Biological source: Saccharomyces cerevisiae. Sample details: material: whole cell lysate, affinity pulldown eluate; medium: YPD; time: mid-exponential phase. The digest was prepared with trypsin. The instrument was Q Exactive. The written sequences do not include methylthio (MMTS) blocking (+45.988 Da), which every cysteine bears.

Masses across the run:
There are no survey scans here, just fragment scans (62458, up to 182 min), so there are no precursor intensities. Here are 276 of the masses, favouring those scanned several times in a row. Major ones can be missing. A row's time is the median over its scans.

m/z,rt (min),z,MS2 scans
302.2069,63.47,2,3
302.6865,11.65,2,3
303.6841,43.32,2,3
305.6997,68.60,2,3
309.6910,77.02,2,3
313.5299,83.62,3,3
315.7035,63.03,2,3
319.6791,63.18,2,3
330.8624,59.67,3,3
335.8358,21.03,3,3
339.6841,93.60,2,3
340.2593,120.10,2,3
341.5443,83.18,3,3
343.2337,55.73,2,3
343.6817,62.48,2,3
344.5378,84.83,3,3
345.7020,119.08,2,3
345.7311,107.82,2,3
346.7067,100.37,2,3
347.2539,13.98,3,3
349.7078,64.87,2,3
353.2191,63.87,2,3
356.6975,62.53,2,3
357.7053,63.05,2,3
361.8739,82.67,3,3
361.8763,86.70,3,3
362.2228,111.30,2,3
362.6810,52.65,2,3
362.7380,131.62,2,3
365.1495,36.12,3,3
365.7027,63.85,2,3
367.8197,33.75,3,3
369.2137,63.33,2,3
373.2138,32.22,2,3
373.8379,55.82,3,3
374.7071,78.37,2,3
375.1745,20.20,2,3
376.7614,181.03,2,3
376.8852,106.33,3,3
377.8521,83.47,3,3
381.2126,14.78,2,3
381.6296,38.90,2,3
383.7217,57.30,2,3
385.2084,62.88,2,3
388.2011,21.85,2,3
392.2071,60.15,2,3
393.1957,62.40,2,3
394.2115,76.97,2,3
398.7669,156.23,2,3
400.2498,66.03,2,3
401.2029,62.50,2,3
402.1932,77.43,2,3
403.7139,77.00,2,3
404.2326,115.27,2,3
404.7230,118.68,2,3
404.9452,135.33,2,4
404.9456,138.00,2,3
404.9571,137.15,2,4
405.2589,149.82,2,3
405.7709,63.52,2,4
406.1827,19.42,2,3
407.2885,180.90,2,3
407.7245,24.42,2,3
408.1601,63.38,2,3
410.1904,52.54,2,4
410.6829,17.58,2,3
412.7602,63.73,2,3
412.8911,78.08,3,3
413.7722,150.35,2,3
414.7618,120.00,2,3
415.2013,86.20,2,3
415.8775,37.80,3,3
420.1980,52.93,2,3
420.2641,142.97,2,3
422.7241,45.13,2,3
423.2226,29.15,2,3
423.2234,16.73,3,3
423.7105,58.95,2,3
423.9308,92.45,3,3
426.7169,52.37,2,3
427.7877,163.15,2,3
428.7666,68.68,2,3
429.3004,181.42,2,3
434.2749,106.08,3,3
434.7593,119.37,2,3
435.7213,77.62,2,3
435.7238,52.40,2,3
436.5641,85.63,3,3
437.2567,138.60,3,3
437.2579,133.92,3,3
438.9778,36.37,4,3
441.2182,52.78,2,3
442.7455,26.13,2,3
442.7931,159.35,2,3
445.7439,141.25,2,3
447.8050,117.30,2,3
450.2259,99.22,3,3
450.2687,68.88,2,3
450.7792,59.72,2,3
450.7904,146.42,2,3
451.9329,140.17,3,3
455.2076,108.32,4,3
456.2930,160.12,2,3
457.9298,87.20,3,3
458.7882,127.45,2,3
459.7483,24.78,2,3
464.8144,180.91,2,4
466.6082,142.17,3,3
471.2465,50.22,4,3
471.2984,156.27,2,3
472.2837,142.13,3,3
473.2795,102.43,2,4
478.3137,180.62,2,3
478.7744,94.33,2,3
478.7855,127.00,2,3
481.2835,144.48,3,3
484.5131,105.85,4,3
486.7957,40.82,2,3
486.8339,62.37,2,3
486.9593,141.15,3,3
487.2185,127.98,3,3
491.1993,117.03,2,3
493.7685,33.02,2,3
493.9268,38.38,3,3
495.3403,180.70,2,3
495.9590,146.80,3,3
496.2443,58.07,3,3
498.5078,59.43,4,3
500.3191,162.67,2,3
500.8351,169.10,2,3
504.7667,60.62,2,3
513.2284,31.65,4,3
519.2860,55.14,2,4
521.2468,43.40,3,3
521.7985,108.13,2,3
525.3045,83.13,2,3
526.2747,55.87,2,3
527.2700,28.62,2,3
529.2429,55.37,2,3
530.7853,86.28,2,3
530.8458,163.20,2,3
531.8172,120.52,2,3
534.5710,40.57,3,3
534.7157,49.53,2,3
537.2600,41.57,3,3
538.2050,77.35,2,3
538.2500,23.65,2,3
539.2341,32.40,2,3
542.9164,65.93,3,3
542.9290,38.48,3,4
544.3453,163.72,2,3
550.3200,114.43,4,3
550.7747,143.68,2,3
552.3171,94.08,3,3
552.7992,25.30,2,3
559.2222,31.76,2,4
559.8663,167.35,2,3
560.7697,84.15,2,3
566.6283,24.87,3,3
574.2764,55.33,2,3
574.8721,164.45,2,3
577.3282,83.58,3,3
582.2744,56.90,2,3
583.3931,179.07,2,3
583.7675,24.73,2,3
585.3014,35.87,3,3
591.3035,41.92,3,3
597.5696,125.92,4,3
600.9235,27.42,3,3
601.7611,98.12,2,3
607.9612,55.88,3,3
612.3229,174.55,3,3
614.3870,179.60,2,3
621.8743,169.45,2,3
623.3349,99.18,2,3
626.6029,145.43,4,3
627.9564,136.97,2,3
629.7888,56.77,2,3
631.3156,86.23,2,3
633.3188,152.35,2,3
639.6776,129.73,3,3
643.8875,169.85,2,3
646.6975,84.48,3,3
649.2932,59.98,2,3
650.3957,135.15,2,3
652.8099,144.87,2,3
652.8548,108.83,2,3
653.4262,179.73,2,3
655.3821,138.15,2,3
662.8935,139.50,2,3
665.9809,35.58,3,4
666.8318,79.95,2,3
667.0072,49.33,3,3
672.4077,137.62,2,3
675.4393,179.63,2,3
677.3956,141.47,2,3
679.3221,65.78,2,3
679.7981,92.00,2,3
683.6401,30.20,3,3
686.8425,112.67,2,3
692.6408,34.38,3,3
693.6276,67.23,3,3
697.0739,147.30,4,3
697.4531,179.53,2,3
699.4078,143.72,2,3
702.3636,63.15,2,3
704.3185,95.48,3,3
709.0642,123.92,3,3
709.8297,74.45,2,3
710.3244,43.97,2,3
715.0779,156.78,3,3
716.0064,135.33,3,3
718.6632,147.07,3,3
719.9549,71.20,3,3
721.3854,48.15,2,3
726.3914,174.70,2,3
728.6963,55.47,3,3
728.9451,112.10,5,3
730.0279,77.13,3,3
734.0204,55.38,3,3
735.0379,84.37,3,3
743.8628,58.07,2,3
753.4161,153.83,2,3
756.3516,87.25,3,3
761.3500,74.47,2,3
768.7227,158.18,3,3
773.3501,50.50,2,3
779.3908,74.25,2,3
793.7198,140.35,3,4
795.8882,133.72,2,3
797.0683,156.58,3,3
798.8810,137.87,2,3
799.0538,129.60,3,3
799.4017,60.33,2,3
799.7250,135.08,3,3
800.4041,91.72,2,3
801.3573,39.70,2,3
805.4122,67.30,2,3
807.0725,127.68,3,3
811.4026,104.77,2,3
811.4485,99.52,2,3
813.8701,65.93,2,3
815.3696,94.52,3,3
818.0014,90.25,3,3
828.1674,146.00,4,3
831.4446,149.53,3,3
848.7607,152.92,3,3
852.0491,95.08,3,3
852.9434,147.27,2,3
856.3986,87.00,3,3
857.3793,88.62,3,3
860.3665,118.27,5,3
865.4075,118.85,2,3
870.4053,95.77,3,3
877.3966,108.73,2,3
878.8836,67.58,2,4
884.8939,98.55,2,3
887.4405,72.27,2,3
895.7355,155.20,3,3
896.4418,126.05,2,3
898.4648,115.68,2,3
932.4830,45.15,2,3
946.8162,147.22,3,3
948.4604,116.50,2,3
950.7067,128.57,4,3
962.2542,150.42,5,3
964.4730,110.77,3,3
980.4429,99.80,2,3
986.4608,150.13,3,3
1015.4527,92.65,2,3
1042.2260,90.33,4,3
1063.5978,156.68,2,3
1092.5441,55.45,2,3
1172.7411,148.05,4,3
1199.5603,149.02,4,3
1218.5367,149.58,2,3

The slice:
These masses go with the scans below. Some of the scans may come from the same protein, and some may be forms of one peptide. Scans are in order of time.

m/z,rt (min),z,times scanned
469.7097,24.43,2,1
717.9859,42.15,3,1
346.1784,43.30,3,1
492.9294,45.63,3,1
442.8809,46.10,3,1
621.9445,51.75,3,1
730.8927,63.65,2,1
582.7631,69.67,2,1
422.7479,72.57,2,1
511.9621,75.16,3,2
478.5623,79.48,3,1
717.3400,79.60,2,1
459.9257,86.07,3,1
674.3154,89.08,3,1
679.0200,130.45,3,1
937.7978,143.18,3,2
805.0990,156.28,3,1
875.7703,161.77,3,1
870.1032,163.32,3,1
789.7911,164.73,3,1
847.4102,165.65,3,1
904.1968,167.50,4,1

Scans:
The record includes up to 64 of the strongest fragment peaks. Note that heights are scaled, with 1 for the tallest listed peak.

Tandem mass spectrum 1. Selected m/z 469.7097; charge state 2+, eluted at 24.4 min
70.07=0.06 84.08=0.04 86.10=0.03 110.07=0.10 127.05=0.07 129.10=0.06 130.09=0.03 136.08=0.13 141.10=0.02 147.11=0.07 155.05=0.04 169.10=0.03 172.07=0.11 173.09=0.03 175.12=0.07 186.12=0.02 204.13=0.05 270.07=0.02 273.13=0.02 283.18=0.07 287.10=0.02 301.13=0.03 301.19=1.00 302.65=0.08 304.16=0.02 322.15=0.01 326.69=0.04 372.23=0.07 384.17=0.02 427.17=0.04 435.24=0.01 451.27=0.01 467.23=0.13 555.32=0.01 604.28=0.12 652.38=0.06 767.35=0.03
Marked peaks:
175.12,y1 +R
304.16,y2 +E
467.23,y3 +Y
604.28,y4 +H
302.65,y4 2+
767.35,y5 +Y
384.17,y5 2+
172.07,b2 +GN
155.05,b2-NH3
110.07,H immonium
136.08,Y immonium
Assignment: GNYHYER
Est. probability: 99%
Next best: none in contention
Protein: NADH-cytochrome b5 reductase 1 (CBR1, P38626)

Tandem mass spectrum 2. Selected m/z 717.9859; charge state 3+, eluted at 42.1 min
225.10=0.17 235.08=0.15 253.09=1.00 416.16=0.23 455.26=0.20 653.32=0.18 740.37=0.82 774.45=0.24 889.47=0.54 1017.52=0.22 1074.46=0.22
Marked peaks:
774.45,y7
889.47,y8 +D
1017.52,y9 +Q
253.09,b2 +DH
416.16,b3 +Y
235.08,b2-H2O
225.10,a2
Assignment: DHYSHENDHQDVSQLATR
Est. probability: 90%
Next best: none in contention
Protein: Zinc-regulated transporter 2 (ZRT2, Q12436)

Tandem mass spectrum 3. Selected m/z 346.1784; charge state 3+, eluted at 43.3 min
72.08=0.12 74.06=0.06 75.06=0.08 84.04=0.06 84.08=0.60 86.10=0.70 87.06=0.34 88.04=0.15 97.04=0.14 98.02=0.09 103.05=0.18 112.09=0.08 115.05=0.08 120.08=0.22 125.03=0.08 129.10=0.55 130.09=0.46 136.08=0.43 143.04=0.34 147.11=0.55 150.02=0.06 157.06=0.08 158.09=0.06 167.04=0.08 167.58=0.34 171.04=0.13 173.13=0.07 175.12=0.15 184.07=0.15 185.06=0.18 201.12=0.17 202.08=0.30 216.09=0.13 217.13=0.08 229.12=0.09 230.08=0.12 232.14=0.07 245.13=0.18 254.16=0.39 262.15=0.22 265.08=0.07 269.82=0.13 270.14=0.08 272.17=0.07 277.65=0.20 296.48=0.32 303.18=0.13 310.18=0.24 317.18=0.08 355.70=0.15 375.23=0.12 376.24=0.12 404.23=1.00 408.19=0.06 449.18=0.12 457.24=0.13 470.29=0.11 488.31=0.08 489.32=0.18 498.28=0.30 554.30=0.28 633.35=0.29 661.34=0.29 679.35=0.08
Marked peaks:
147.11,y1 +K
74.06,y1 2+
310.18,y2 +Y
457.24,y3 +F
554.30,y4 +P
277.65,y4 2+
355.70,y5 2+ +R
404.23,y6 2+ +P
269.82,y6 3+
230.08,b2 +ND
129.10,y1-H2O
130.09,y1-NH3
87.06,a1
202.08,a2
408.19,internal PFY
498.28,internal PRPF
661.34,internal PRPFY
84.08,K-NH3 immonium
88.04,D immonium
112.09,R-NH3 immonium
120.08,F immonium
136.08,Y immonium
Assignment: NDPRPFYK
Est. probability: 99%
Next best: none in contention
Protein: Probable glucose transporter HXT5 (HXT5, P38695)

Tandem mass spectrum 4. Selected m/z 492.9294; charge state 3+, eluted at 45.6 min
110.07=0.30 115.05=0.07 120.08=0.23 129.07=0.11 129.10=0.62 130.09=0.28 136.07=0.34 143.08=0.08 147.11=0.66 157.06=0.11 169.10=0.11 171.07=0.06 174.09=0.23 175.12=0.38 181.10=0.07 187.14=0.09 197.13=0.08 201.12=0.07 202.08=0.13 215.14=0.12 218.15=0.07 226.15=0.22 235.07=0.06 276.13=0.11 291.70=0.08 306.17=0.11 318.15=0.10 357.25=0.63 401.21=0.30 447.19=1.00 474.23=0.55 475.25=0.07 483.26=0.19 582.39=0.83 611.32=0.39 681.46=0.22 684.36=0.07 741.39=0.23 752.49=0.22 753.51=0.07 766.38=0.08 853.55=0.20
Marked peaks:
147.11,y1 +K
357.25,y3 +PL
582.39,y5 +PK
291.70,y5 2+
681.46,y6 +V
752.49,y7 +A
853.55,y8 +T
202.08,b2 +NS
129.10,y1-H2O
130.09,y1-NH3
174.09,a2
Assignment: NSTSSM[Oxidation]TAVPKPLK
Est. probability: 99%
Next best: none in contention
Protein: 26S proteasome regulatory subunit RPN1 (RPN1, P38764)

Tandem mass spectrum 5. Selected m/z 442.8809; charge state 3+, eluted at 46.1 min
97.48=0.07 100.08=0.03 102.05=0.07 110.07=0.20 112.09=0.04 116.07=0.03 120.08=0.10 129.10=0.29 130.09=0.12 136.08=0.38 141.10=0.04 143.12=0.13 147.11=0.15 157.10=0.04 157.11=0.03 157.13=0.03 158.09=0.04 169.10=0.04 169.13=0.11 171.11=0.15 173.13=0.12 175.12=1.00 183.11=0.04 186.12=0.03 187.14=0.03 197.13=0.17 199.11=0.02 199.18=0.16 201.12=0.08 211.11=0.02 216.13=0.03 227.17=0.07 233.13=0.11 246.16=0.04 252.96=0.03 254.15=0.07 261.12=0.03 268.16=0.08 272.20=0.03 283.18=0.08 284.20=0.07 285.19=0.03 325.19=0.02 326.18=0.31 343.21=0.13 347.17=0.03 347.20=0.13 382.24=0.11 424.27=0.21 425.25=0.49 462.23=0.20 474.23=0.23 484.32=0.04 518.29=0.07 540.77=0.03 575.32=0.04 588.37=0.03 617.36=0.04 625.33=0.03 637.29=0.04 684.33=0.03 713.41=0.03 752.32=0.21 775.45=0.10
Marked peaks:
175.12,y1 +R
347.20,y3 +AT
462.23,y4 +D
575.32,y5 +L
474.23,b4
637.29,b5 +Y
752.32,b6 +D
157.11,y1-H2O
158.09,y1-NH3
112.09,R-NH3 immonium
136.08,Y immonium
Assignment: RTTDYDLDATR
Est. probability: 99%
Next best: none in contention
Protein: Probable glucose transporter HXT5 (HXT5, P38695)

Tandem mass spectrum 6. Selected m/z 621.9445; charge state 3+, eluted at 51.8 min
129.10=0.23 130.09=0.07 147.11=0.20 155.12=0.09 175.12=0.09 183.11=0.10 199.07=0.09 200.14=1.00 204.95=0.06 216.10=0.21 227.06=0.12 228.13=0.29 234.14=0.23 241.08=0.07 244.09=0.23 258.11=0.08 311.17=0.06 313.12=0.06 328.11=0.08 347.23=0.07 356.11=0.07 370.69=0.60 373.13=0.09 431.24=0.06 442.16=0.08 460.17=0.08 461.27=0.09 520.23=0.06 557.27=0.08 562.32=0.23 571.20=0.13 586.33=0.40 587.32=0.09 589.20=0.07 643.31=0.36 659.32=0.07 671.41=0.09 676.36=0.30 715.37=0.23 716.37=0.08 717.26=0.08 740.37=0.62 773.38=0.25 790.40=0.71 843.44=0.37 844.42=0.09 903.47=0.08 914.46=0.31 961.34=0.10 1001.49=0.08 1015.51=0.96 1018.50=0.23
Marked peaks:
147.11,y1 +K
234.14,y2 +S
347.23,y3 +L
461.27,y4 +N
562.32,y5 +T
676.36,y6 +N
790.40,y7 +N
903.47,y8 +I
1018.50,y9 +D
244.09,b2 +NE
460.17,b4 +DT
589.20,b5 +E
717.26,b6 +Q
961.34,b8 +ED
129.10,y1-H2O
130.09,y1-NH3
773.38,y7-NH3
1001.49,y9-NH3
227.06,b2-NH3
442.16,b4-H2O
571.20,b5-H2O
216.10,a2
373.13,internal QED
Assignment: NEDTEQEDINNTNLSK
Est. probability: 99%
Next best: none in contention
Protein: Histidine permease (HIP1, P06775)

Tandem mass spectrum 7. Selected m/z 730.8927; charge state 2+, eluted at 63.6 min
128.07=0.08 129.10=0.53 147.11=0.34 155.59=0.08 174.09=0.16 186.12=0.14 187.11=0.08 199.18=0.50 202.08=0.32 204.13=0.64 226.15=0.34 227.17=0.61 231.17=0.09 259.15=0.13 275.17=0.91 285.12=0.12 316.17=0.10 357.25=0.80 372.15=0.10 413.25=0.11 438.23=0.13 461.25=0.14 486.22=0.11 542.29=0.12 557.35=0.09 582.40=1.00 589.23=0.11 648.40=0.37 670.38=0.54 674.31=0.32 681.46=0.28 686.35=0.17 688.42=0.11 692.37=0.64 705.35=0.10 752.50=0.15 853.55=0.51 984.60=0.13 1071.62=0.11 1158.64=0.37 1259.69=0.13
Against scan 4, the neutral mass is about 16.00 Da lighter. Shared peaks include that scan's b2, y1, y3, y5, y6, y7 and y8.
Marked peaks:
147.11,y1 +K
357.25,y3 +PL
582.40,y5 +PK
681.46,y6 +V
752.50,y7 +A
853.55,y8 +T
984.60,y9 +M
1071.62,y10 +S
1158.64,y11 +S
1259.69,y12 +T
202.08,b2 +NS
129.10,y1-H2O
285.12,b3-H2O
372.15,b4-H2O
174.09,a2
Assignment: NSTSSMTAVPKPLK
Est. probability: 99%
Next best: none in contention
Protein: 26S proteasome regulatory subunit RPN1 (RPN1, P38764)

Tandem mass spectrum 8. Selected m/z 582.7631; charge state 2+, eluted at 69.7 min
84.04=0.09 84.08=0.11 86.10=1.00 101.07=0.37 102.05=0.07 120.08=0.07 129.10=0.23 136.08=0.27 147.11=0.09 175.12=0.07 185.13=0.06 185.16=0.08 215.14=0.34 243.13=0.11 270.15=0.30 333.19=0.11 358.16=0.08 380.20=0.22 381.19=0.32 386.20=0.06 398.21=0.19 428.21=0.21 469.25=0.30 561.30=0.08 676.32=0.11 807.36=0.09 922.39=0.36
Marked peaks:
175.12,y1 +R
333.19,y3 +TG
561.30,y5 +LD
676.32,y6 +D
807.36,y7 +M
922.39,y8 +D
243.13,b2 +LE
358.16,b3 +D
215.14,a2
84.04,E-H2O immonium
86.10,L/I immonium
102.05,E immonium
Assignment: LEDMDLDTGR
Est. probability: 99%
Next best: none in contention
Protein: Histidine permease (HIP1, P06775)

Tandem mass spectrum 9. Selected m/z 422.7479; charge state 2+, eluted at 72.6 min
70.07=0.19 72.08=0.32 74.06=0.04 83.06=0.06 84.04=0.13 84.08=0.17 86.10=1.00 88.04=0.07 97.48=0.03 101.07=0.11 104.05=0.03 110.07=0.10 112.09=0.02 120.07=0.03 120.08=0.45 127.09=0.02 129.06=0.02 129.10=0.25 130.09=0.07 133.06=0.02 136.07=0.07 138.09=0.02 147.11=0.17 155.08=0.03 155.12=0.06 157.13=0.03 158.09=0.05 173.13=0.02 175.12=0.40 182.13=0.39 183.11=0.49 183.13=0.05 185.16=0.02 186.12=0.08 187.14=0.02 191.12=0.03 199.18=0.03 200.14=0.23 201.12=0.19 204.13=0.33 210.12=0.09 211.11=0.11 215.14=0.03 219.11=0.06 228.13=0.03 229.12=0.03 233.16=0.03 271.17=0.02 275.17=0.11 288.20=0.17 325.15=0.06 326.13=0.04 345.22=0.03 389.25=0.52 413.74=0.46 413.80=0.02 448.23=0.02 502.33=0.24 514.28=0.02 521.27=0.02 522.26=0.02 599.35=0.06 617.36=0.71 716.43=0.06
Marked peaks:
175.12,y1 +R
288.20,y2 +L
389.25,y3 +T
502.33,y4 +L
617.36,y5 +D
716.43,y6 +V
228.13,b2 +QV
158.09,y1-NH3
271.17,y2-NH3
599.35,y5-H2O
210.12,b2-H2O
211.11,b2-NH3
325.15,b3-H2O
326.13,b3-NH3
101.07,a1
200.14,a2
413.74,precursor-H2O 2+
187.14,internal LT-CO
201.12,internal DL-CO
215.14,internal LT
229.12,internal DL
72.08,V immonium
74.06,T immonium
84.04,Q-NH3 immonium
86.10,L/I immonium
88.04,D immonium
112.09,R-NH3 immonium
Assignment: QVDLTLR
Est. probability: 99%
Next best: none in contention
Protein: Histidine permease (HIP1, P06775)

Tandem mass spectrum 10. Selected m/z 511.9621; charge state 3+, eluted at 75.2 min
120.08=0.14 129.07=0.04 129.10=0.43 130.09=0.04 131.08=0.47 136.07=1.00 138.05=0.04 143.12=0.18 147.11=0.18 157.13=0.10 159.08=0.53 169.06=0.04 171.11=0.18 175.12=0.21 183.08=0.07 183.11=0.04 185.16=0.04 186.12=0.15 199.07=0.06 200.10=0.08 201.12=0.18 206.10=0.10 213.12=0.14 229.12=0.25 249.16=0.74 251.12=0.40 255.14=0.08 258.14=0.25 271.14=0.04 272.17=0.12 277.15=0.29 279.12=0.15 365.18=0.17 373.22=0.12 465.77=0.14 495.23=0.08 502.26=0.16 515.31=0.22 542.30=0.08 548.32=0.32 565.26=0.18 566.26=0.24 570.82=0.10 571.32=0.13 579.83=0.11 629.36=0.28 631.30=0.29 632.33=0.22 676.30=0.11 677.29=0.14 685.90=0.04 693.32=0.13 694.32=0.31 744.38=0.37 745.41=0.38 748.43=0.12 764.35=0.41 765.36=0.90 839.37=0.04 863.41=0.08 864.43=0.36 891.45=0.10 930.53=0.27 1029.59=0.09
Marked peaks:
175.12,y1 +R
632.33,y5
745.41,y6 +I
373.22,y6 2+
930.53,y8 +GK
465.77,y8 2+
1029.59,y9 +V
515.31,y9 2+
579.83,y10 2+ +E
629.36,y11 2+ +V
685.90,y12 2+ +L
277.15,b2 +YL
570.82,y10-H2O 2+
571.32,y10-NH3 2+
249.16,a2
136.07,Y immonium
Assignment: YLVEVGKIEEAKR
Est. probability: 90%
Next best: none in contention
Protein: Probable glucose transporter HXT5 (HXT5, P38695) (or a close relative)

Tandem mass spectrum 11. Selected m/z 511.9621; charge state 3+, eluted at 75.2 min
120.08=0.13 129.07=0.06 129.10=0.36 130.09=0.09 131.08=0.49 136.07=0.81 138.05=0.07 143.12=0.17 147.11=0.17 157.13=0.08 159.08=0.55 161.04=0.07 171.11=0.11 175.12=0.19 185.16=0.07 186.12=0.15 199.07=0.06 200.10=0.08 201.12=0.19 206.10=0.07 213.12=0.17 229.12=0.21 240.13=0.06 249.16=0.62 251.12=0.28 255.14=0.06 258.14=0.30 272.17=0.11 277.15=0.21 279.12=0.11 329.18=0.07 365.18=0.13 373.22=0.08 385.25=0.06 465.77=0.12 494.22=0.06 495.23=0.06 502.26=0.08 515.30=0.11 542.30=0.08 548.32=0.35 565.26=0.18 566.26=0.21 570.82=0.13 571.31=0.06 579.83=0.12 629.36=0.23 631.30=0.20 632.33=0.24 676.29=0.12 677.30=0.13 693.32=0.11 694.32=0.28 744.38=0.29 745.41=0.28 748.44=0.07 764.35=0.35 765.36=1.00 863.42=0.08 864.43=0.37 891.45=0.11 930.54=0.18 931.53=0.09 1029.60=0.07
The same precursor as scan 10 and at about the same time. Recurring here: that scan's y6, y6 2+, y8, y8 2+, y9, y9 2+, y10 2+ and y11 2+.
Marked peaks:
175.12,y1 +R
632.33,y5
745.41,y6 +I
373.22,y6 2+
930.54,y8 +GK
465.77,y8 2+
1029.60,y9 +V
515.30,y9 2+
579.83,y10 2+ +E
629.36,y11 2+ +V
277.15,b2 +YL
570.82,y10-H2O 2+
571.31,y10-NH3 2+
249.16,a2
329.18,internal EAK
136.07,Y immonium
Assignment: YLVEVGKIEEAKR
Est. probability: 90%
Next best: none in contention
Protein: Probable glucose transporter HXT5 (HXT5, P38695) (or a close relative)

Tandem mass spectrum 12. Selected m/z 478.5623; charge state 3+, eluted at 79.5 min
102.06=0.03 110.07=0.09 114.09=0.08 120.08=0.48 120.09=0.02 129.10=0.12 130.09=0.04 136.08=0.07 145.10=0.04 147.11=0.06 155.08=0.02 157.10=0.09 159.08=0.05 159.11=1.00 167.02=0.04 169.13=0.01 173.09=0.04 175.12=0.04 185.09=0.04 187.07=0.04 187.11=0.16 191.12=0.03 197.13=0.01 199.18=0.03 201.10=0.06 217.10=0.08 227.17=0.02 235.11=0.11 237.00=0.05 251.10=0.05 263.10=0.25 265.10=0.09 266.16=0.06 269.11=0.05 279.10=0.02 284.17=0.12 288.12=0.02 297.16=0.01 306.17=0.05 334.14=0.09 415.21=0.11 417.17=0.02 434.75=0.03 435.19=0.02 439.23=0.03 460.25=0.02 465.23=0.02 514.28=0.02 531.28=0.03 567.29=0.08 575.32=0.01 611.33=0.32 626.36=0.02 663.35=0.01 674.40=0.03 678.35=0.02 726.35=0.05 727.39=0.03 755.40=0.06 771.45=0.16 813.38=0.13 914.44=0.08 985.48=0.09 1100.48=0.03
Marked peaks:
147.11,y1 +K
284.17,y2 +H
415.21,y3 +M
514.28,y4 +V
611.33,y5 +P
306.17,y5 2+
726.35,y6 +D
813.38,y7 +S
914.44,y8 +T
985.48,y9 +A
1100.48,y10 +D
187.11,b2 +SV
129.10,y1-H2O
130.09,y1-NH3
266.16,y2-H2O
159.11,a2
145.10,internal AT-CO
155.08,internal AT-H2O
159.08,internal DA-CO
169.13,internal PV-CO
173.09,internal AT
187.07,internal DA
197.13,internal PV
235.11,internal FD-CO
263.10,internal FD
269.11,internal MH
288.12,internal DAT
334.14,internal FDA
435.19,internal FDAT
465.23,internal PVMH
110.07,H immonium
120.08,F immonium
Assignment: SVFDATSDPVMHK
Est. probability: 99%
Next best: none in contention
Protein: 26S proteasome regulatory subunit RPN1 (RPN1, P38764)

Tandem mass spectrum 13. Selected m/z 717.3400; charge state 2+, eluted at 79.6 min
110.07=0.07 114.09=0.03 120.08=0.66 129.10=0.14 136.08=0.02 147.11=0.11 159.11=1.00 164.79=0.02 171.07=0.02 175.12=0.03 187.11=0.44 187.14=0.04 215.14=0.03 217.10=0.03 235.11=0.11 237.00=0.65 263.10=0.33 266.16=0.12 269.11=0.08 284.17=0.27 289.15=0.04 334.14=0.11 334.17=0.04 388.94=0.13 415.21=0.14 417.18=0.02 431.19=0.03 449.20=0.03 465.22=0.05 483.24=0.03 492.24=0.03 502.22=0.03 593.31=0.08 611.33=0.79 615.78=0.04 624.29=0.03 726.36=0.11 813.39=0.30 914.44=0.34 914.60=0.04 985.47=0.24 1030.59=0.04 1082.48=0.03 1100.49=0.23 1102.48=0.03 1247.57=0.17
Same neutral mass as scan 12, at another charge and at about the same time. Shared peaks include that scan's y2, y3, y5, y6, y7, y8, y9 and y10.
Marked peaks:
147.11,y1 +K
284.17,y2 +H
415.21,y3 +M
611.33,y5 +PV
726.36,y6 +D
813.39,y7 +S
914.44,y8 +T
985.47,y9 +A
1100.49,y10 +D
1247.57,y11 +F
624.29,y11 2+
187.11,b2 +SV
334.17,b3 +F
449.20,b4 +D
129.10,y1-H2O
266.16,y2-H2O
1082.48,y10-H2O
431.19,b4-H2O
159.11,a2
235.11,internal FD-CO
263.10,internal FD
269.11,internal MH
334.14,internal FDA
465.22,internal PVMH
110.07,H immonium
120.08,F immonium
Assignment: SVFDATSDPVMHK
Est. probability: 99%
Next best: none in contention
Protein: 26S proteasome regulatory subunit RPN1 (RPN1, P38764)

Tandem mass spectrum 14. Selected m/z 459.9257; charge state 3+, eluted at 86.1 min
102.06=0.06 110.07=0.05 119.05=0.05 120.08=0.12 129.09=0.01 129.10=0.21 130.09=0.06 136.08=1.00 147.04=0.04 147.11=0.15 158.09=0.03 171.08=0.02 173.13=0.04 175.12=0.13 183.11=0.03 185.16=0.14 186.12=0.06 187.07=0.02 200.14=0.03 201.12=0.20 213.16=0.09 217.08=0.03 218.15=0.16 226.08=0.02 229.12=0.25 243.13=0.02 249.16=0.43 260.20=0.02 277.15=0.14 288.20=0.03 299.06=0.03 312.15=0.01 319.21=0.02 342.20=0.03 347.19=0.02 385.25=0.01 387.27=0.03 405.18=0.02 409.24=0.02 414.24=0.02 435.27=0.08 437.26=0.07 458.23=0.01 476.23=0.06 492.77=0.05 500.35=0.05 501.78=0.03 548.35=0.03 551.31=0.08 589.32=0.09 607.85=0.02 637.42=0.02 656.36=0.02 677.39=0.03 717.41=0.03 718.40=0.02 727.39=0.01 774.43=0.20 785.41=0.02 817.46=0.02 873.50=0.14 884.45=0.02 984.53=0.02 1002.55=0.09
Against scan 10, the neutral mass is about 156.11 Da lighter. Recurring here: that scan's b2. Moved by the same mass, divided by the ion's charge: that scan's y8 to 774.43 (y7 here), y9 to 873.50 (y8 here), y9 2+ to 437.26 (y8 2+ here), y10 2+ to 501.78 (y9 2+ here), y11 2+ to 551.31 (y10 2+ here).
Marked peaks:
147.11,y1 +K
218.15,y2 +A
347.19,y3 +E
476.23,y4 +E
589.32,y5 +I
717.41,y6 +K
774.43,y7 +G
873.50,y8 +V
437.26,y8 2+
1002.55,y9 +E
501.78,y9 2+
551.31,y10 2+ +V
607.85,y11 2+ +L
277.15,b2 +YL
129.10,y1-H2O
130.09,y1-NH3
200.14,y2-H2O
201.12,y2-NH3
458.23,y4-H2O
984.53,y9-H2O
492.77,y9-H2O 2+
249.16,a2
185.16,internal LV-CO
186.12,internal GK
213.16,internal LV
229.12,internal VE
243.13,internal IE
342.20,internal LVE
414.24,internal EVGK
102.06,E immonium
136.08,Y immonium
Assignment: YLVEVGKIEEAK
Est. probability: 99%
Next best: none in contention
Protein: Probable glucose transporter HXT5 (HXT5, P38695) (or a close relative)

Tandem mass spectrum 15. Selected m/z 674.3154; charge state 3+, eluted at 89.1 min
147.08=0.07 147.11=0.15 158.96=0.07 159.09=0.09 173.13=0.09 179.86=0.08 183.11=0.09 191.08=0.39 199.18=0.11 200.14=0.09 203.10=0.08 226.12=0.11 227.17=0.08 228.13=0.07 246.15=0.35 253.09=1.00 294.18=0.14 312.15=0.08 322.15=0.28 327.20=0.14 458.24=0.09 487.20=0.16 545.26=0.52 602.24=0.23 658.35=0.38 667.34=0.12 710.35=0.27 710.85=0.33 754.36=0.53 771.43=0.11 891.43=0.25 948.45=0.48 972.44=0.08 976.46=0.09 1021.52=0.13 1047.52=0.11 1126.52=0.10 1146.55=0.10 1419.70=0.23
Marked peaks:
147.11,y1 +K
294.18,y2 +F
667.34,y6
754.36,y7 +S
891.43,y8 +H
948.45,y9 +G
1047.52,y10 +V
1419.70,y14
710.35,y14 2+
487.20,b3 +YWH
602.24,b4 +D
322.15,a2
226.12,internal PGA
159.09,W immonium
710.85,y14 2+ isotope
Assignment: YWHDPGAFVGHSSGTQFK
Est. probability: 99%
Next best: none in contention
Protein: Histidine permease (HIP1, P06775)

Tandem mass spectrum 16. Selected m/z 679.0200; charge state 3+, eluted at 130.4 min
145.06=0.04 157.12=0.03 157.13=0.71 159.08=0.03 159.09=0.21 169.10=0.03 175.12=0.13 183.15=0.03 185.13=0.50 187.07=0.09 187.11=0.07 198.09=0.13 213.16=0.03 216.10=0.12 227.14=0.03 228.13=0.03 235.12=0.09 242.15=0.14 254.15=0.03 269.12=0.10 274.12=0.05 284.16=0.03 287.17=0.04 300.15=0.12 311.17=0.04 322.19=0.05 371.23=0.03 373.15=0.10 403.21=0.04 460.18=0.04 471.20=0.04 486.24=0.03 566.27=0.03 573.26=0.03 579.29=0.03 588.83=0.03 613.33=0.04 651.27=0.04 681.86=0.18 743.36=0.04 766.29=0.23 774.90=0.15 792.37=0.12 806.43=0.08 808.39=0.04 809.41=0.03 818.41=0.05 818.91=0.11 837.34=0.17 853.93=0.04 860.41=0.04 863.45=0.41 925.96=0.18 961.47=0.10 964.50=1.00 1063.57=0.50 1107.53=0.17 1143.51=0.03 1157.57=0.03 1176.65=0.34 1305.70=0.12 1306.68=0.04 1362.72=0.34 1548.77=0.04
Marked peaks:
175.12,y1 +R
322.19,y2 +F
806.43,y6
863.45,y7 +G
964.50,y8 +T
1063.57,y9 +V
1176.65,y10 +L
588.83,y10 2+
1305.70,y11 +E
1362.72,y12 +G
681.86,y12 2+
774.90,y13 2+ +W
818.41,y14 2+ +S
853.93,y15 2+ +A
925.96,y17 2+ +GS
961.47,y18 2+ +A
185.13,b2 +LA
242.15,b3 +G
809.41,y14-H2O 2+
311.17,b4-H2O
157.13,a2
145.06,internal GS
159.08,internal SA
187.07,internal GE
198.09,internal AGS-H2O
213.16,internal LV
216.10,internal AGS
274.12,internal SW
287.17,internal TGK
300.15,internal GEL
373.15,internal WGE
460.18,internal SWGE
159.09,W immonium
Assignment: LAGSASWGELVTGKPQMFR
Est. probability: 99%
Next best: none in contention
Protein: Probable glucose transporter HXT5 (HXT5, P38695)

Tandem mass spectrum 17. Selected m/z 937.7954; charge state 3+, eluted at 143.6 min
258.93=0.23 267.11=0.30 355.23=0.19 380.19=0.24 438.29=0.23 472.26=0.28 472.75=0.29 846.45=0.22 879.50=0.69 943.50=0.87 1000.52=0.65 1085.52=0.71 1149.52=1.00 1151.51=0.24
Marked peaks:
846.45,y8
943.50,y9 +P
472.26,y9 2+
1000.52,y10 +G
1149.52,y11 +C
267.11,b2 +EH
380.19,b3 +L
879.50,y9-CH4SO
1085.52,y11-CH4SO
355.23,internal QIL
Assignment: EHLPAATM[Oxidation]DNVQILICGPPAM[Oxidation]VASVR
Est. probability: 60%
Next best: none in contention
Protein: NADH-cytochrome b5 reductase 1 (CBR1, P38626), if the peptide is right

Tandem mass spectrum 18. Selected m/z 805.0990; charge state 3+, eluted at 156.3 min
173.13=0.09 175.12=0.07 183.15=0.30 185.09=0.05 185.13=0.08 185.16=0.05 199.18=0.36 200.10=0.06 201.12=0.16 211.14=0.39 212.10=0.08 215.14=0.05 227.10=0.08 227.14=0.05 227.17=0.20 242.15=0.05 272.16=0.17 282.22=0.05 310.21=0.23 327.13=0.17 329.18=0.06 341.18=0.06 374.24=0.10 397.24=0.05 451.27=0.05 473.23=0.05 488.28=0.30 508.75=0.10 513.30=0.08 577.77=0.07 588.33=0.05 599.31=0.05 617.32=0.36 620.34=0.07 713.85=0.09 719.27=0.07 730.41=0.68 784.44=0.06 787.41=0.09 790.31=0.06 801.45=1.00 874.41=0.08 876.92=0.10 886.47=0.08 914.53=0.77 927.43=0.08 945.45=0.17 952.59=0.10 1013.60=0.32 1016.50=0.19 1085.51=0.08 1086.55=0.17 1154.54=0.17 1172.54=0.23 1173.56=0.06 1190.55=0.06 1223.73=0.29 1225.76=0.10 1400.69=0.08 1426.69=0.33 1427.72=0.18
Marked peaks:
374.24,y4
488.28,y5 +N
617.32,y6 +E
730.41,y7 +I
801.45,y8 +A
914.53,y9 +I
1013.60,y10 +V
1223.73,y12 +PL
227.17,b2 +LL
874.41,b9
945.45,b10 +A
1016.50,b11 +A
1190.55,b13 +SS
1400.69,b15 +PL
599.31,y6-H2O
927.43,b10-H2O
1085.51,b12-H2O
1172.54,b13-H2O
199.18,a2
183.15,internal PL-CO
185.09,internal SP
185.13,internal IA
211.14,internal PL
310.21,internal PLV
397.24,internal SPLV
Assignment: LLN[Deamidated]GSSSVDAASSPLVIAIENGGIK
Est. probability: 85%
Next best: none in contention
Protein: Histidine permease (HIP1, P06775)

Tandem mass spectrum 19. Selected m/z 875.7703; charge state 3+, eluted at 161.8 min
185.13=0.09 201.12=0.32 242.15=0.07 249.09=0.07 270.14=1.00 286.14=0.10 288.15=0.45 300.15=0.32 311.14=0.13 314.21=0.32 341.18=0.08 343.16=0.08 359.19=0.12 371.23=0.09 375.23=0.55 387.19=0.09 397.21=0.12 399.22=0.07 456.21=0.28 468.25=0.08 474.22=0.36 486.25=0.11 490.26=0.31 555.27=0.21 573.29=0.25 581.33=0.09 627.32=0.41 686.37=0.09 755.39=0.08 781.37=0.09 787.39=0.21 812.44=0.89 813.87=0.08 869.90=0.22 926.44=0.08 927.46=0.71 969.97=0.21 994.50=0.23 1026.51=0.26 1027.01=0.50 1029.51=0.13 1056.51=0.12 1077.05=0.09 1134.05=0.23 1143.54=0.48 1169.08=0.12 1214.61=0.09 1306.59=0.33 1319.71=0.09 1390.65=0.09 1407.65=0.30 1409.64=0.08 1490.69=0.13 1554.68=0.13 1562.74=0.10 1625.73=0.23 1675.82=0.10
Marked peaks:
375.23,y3 +SLR
490.26,y4 +D
627.32,y5 +H
812.44,y7 +GK
927.46,y8 +N[Deamidated]
1056.51,y9 +E
1143.54,y10 +S
1306.59,y11 +Y
1407.65,y12 +T
1554.68,y13 +M[Oxidation]
1625.73,y14 +A
869.90,y15 2+ +L
926.44,y16 2+ +I
969.97,y17 2+ +S
1026.51,y18 2+ +L
1169.08,y21 2+ +ADV
288.15,b3 +SSL
359.19,b4 +A
474.22,b5 +D
573.29,b6 +V
686.37,b7 +L
1390.65,y12-NH3
1490.69,y13-CH4SO
270.14,b3-H2O
341.18,b4-H2O
456.21,b5-H2O
555.27,b6-H2O
755.39,b8-H2O
185.13,internal LA
201.12,internal SL
249.09,internal M[Oxidation]T
286.14,internal ADV
300.15,internal LAD
314.21,internal LSI
387.19,internal SLAD
399.22,internal LADV
1027.01,y18 2+ isotope
Assignment: SSLADVLSILAM[Oxidation]TYSEN[Deamidated]GKHDSLR picked at isotope +1
Est. probability: 90%
Next best: none in contention
Protein: 26S proteasome regulatory subunit RPN1 (RPN1, P38764)

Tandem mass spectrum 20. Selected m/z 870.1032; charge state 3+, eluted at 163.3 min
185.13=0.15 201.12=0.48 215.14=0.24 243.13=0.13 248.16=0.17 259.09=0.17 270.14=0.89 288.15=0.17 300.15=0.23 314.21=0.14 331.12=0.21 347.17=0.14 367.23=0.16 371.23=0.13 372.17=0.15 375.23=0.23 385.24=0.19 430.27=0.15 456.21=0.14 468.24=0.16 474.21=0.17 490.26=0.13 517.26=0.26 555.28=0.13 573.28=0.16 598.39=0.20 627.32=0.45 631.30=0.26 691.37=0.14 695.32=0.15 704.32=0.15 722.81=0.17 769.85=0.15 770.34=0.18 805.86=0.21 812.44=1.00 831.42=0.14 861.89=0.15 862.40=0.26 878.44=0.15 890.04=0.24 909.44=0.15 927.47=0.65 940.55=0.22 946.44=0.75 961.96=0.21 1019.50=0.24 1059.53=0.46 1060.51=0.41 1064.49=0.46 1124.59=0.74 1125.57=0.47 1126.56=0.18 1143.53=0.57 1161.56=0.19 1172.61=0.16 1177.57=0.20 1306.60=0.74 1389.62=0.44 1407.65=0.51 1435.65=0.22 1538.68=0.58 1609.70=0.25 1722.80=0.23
Marked peaks:
375.23,y3 +SLR
490.26,y4 +D
627.32,y5 +H
812.44,y7 +GK
927.47,y8 +N[Deamidated]
1143.53,y10 +SE
1306.60,y11 +Y
1407.65,y12 +T
704.32,y12 2+
1538.68,y13 +M
769.85,y13 2+
1609.70,y14 +A
1722.80,y15 +L
861.89,y15 2+
961.96,y17 2+ +SI
1125.57,y20 2+ +DVL
288.15,b3 +SSL
474.21,b5 +AD
573.28,b6 +V
909.44,y8-H2O
1389.62,y12-H2O
695.32,y12-H2O 2+
1059.53,y19-NH3 2+
270.14,b3-H2O
456.21,b5-H2O
555.28,b6-H2O
185.13,internal LA
201.12,internal SL
300.15,internal LAD
314.21,internal LSI
385.24,internal SILA
770.34,y13 2+ isotope
Assignment: SSLADVLSILAMTYSEN[Deamidated]GKHDSLR
Est. probability: 98%
Next best: none in contention
Protein: 26S proteasome regulatory subunit RPN1 (RPN1, P38764)

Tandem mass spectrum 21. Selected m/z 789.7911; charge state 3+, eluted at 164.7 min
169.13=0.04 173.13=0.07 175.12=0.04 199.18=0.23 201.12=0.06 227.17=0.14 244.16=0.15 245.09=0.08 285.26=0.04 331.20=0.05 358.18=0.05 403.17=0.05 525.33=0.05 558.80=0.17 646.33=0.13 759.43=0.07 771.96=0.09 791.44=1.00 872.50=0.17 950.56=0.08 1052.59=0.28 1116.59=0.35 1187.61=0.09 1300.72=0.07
Marked peaks:
244.16,y2 +PK
331.20,y3 +S
646.33,y6 +SEV
759.43,y7 +I
872.50,y8 +L
1116.59,y10 +PM[Oxidation]
558.80,y10 2+
1187.61,y11 +A
1300.72,y12 +L
227.17,b2 +II
1052.59,y10-CH4SO
950.56,b11-H2O
199.18,a2
173.13,internal IS-CO
201.12,internal IS
245.09,internal PM[Oxidation]
358.18,internal PM[Oxidation]L
Assignment: IISGLGVGGITVLAPM[Oxidation]LISEVSPK
Est. probability: 90%
Next best: none in contention
Protein: Probable glucose transporter HXT5 (HXT5, P38695)

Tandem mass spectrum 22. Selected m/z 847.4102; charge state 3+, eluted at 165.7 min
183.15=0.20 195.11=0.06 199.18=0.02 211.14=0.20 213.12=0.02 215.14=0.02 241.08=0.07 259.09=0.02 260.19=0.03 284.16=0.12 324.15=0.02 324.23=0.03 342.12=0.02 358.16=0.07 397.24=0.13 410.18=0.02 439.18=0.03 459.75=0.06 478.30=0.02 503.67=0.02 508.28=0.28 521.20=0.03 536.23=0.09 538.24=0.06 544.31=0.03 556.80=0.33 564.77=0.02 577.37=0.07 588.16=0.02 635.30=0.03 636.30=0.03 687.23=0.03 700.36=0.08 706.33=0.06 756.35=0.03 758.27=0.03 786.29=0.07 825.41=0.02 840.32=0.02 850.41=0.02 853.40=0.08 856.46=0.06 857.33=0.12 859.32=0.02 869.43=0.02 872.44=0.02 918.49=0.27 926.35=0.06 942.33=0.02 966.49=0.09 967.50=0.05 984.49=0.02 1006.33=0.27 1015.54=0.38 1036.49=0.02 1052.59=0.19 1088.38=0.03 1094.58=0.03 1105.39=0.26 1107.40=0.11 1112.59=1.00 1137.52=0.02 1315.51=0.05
Marked peaks:
260.19,y2 +LK
478.30,y4 +AF
577.37,y5 +V
918.49,y8 +PED
459.75,y8 2+
1015.54,y9 +P
508.28,y9 2+
1112.59,y10 +P
556.80,y10 2+
687.23,b5
786.29,b6 +V
857.33,b7 +A
1006.33,b8 +C
1105.39,b9 +V
1094.58,y10-H2O
942.33,b8-CH4SO
1088.38,b9-NH3
183.15,internal PL-CO
195.11,internal PP
211.14,internal PL
324.15,internal PPE
324.23,internal PLL
342.12,internal PED
439.18,internal PPED
536.23,internal PPPED
588.16,internal CQYM[Oxidation]
635.30,internal PPPEDV
Assignment: VCQYM[Oxidation]VACVPLLPPPEDVAFLK
Est. probability: 99%
Next best: none in contention
Protein: 26S proteasome regulatory subunit RPN1 (RPN1, P38764)

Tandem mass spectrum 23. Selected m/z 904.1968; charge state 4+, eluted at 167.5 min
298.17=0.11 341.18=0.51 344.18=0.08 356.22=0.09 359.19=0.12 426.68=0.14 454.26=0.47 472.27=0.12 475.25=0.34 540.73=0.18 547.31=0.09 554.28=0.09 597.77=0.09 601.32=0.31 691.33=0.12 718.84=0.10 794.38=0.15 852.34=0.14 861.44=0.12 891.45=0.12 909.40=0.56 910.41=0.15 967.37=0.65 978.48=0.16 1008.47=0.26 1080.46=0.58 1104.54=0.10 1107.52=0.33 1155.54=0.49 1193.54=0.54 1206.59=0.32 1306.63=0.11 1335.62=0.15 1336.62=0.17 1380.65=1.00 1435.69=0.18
Marked peaks:
794.38,y6
909.40,y7 +D
1008.47,y8 +V
1155.54,y9 +F
1380.65,y11 +PQ
852.34,b8
426.68,b8 2+
967.37,b9 +D
1080.46,b10 +L
540.73,b10 2+
1193.54,b11 +L
1306.63,b12 +L
1435.69,b13 +E
1104.54,b29 3+
356.22,internal LLE
454.26,internal DKLP
Assignment: HNGEEDAVDLLLEIESIDKLPQFVDENTFQR
Est. probability: 90%
Next best: none in contention
Protein: 26S proteasome regulatory subunit RPN1 (RPN1, P38764)

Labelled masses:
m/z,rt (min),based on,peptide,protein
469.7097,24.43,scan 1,GNYHYER,CBR1
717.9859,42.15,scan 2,DHYSHENDHQDVSQLATR,ZRT2
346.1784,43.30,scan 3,NDPRPFYK,HXT5
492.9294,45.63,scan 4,NSTSSM[Oxidation]TAVPKPLK,RPN1
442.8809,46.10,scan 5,RTTDYDLDATR,HXT5
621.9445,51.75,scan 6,NEDTEQEDINNTNLSK,HIP1
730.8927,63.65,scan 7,NSTSSMTAVPKPLK,RPN1
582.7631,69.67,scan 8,LEDMDLDTGR,HIP1
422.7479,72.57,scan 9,QVDLTLR,HIP1
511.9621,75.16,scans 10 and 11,YLVEVGKIEEAKR,HXT5 (or a close relative)
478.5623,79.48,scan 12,SVFDATSDPVMHK,RPN1
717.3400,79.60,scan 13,SVFDATSDPVMHK,RPN1
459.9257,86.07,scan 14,YLVEVGKIEEAK,HXT5 (or a close relative)
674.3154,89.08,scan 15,YWHDPGAFVGHSSGTQFK,HIP1
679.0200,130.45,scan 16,LAGSASWGELVTGKPQMFR,HXT5
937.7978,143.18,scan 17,EHLPAATM[Oxidation]DNVQILICGPPAM[Oxidation]VASVR (uncertain),"CBR1, if the peptide is right"
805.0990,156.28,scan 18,LLN[Deamidated]GSSSVDAASSPLVIAIENGGIK,HIP1
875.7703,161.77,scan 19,SSLADVLSILAM[Oxidation]TYSEN[Deamidated]GKHDSLR picked at isotope +1,RPN1
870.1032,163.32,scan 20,SSLADVLSILAMTYSEN[Deamidated]GKHDSLR,RPN1
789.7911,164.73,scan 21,IISGLGVGGITVLAPM[Oxidation]LISEVSPK,HXT5
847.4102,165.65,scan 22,VCQYM[Oxidation]VACVPLLPPPEDVAFLK,RPN1
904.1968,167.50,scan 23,HNGEEDAVDLLLEIESIDKLPQFVDENTFQR,RPN1

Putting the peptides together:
- Scans 3, 5, 10, 11, 14, 16 and 21: 6 peptides of Probable glucose transporter HXT5 (HXT5, P38695). These scans cover residues 196-219, 283-295, 326-344 and 567-585 of its 592 residues. 2 of the peptides could also come from a close relative.
- Scans 4, 7, 12, 13, 19, 20, 22 and 23: 5 peptides of 26S proteasome regulatory subunit RPN1 (RPN1, P38764). These scans cover residues 77-90, 113-136, 214-266 and 296-308 of its 993 residues.
- Scans 6, 8, 9, 15 and 18: 5 peptides of Histidine permease (HIP1, P06775). These scans cover residues 73-88, 265-282, 348-372, 561-570 and 572-578 of its 603 residues.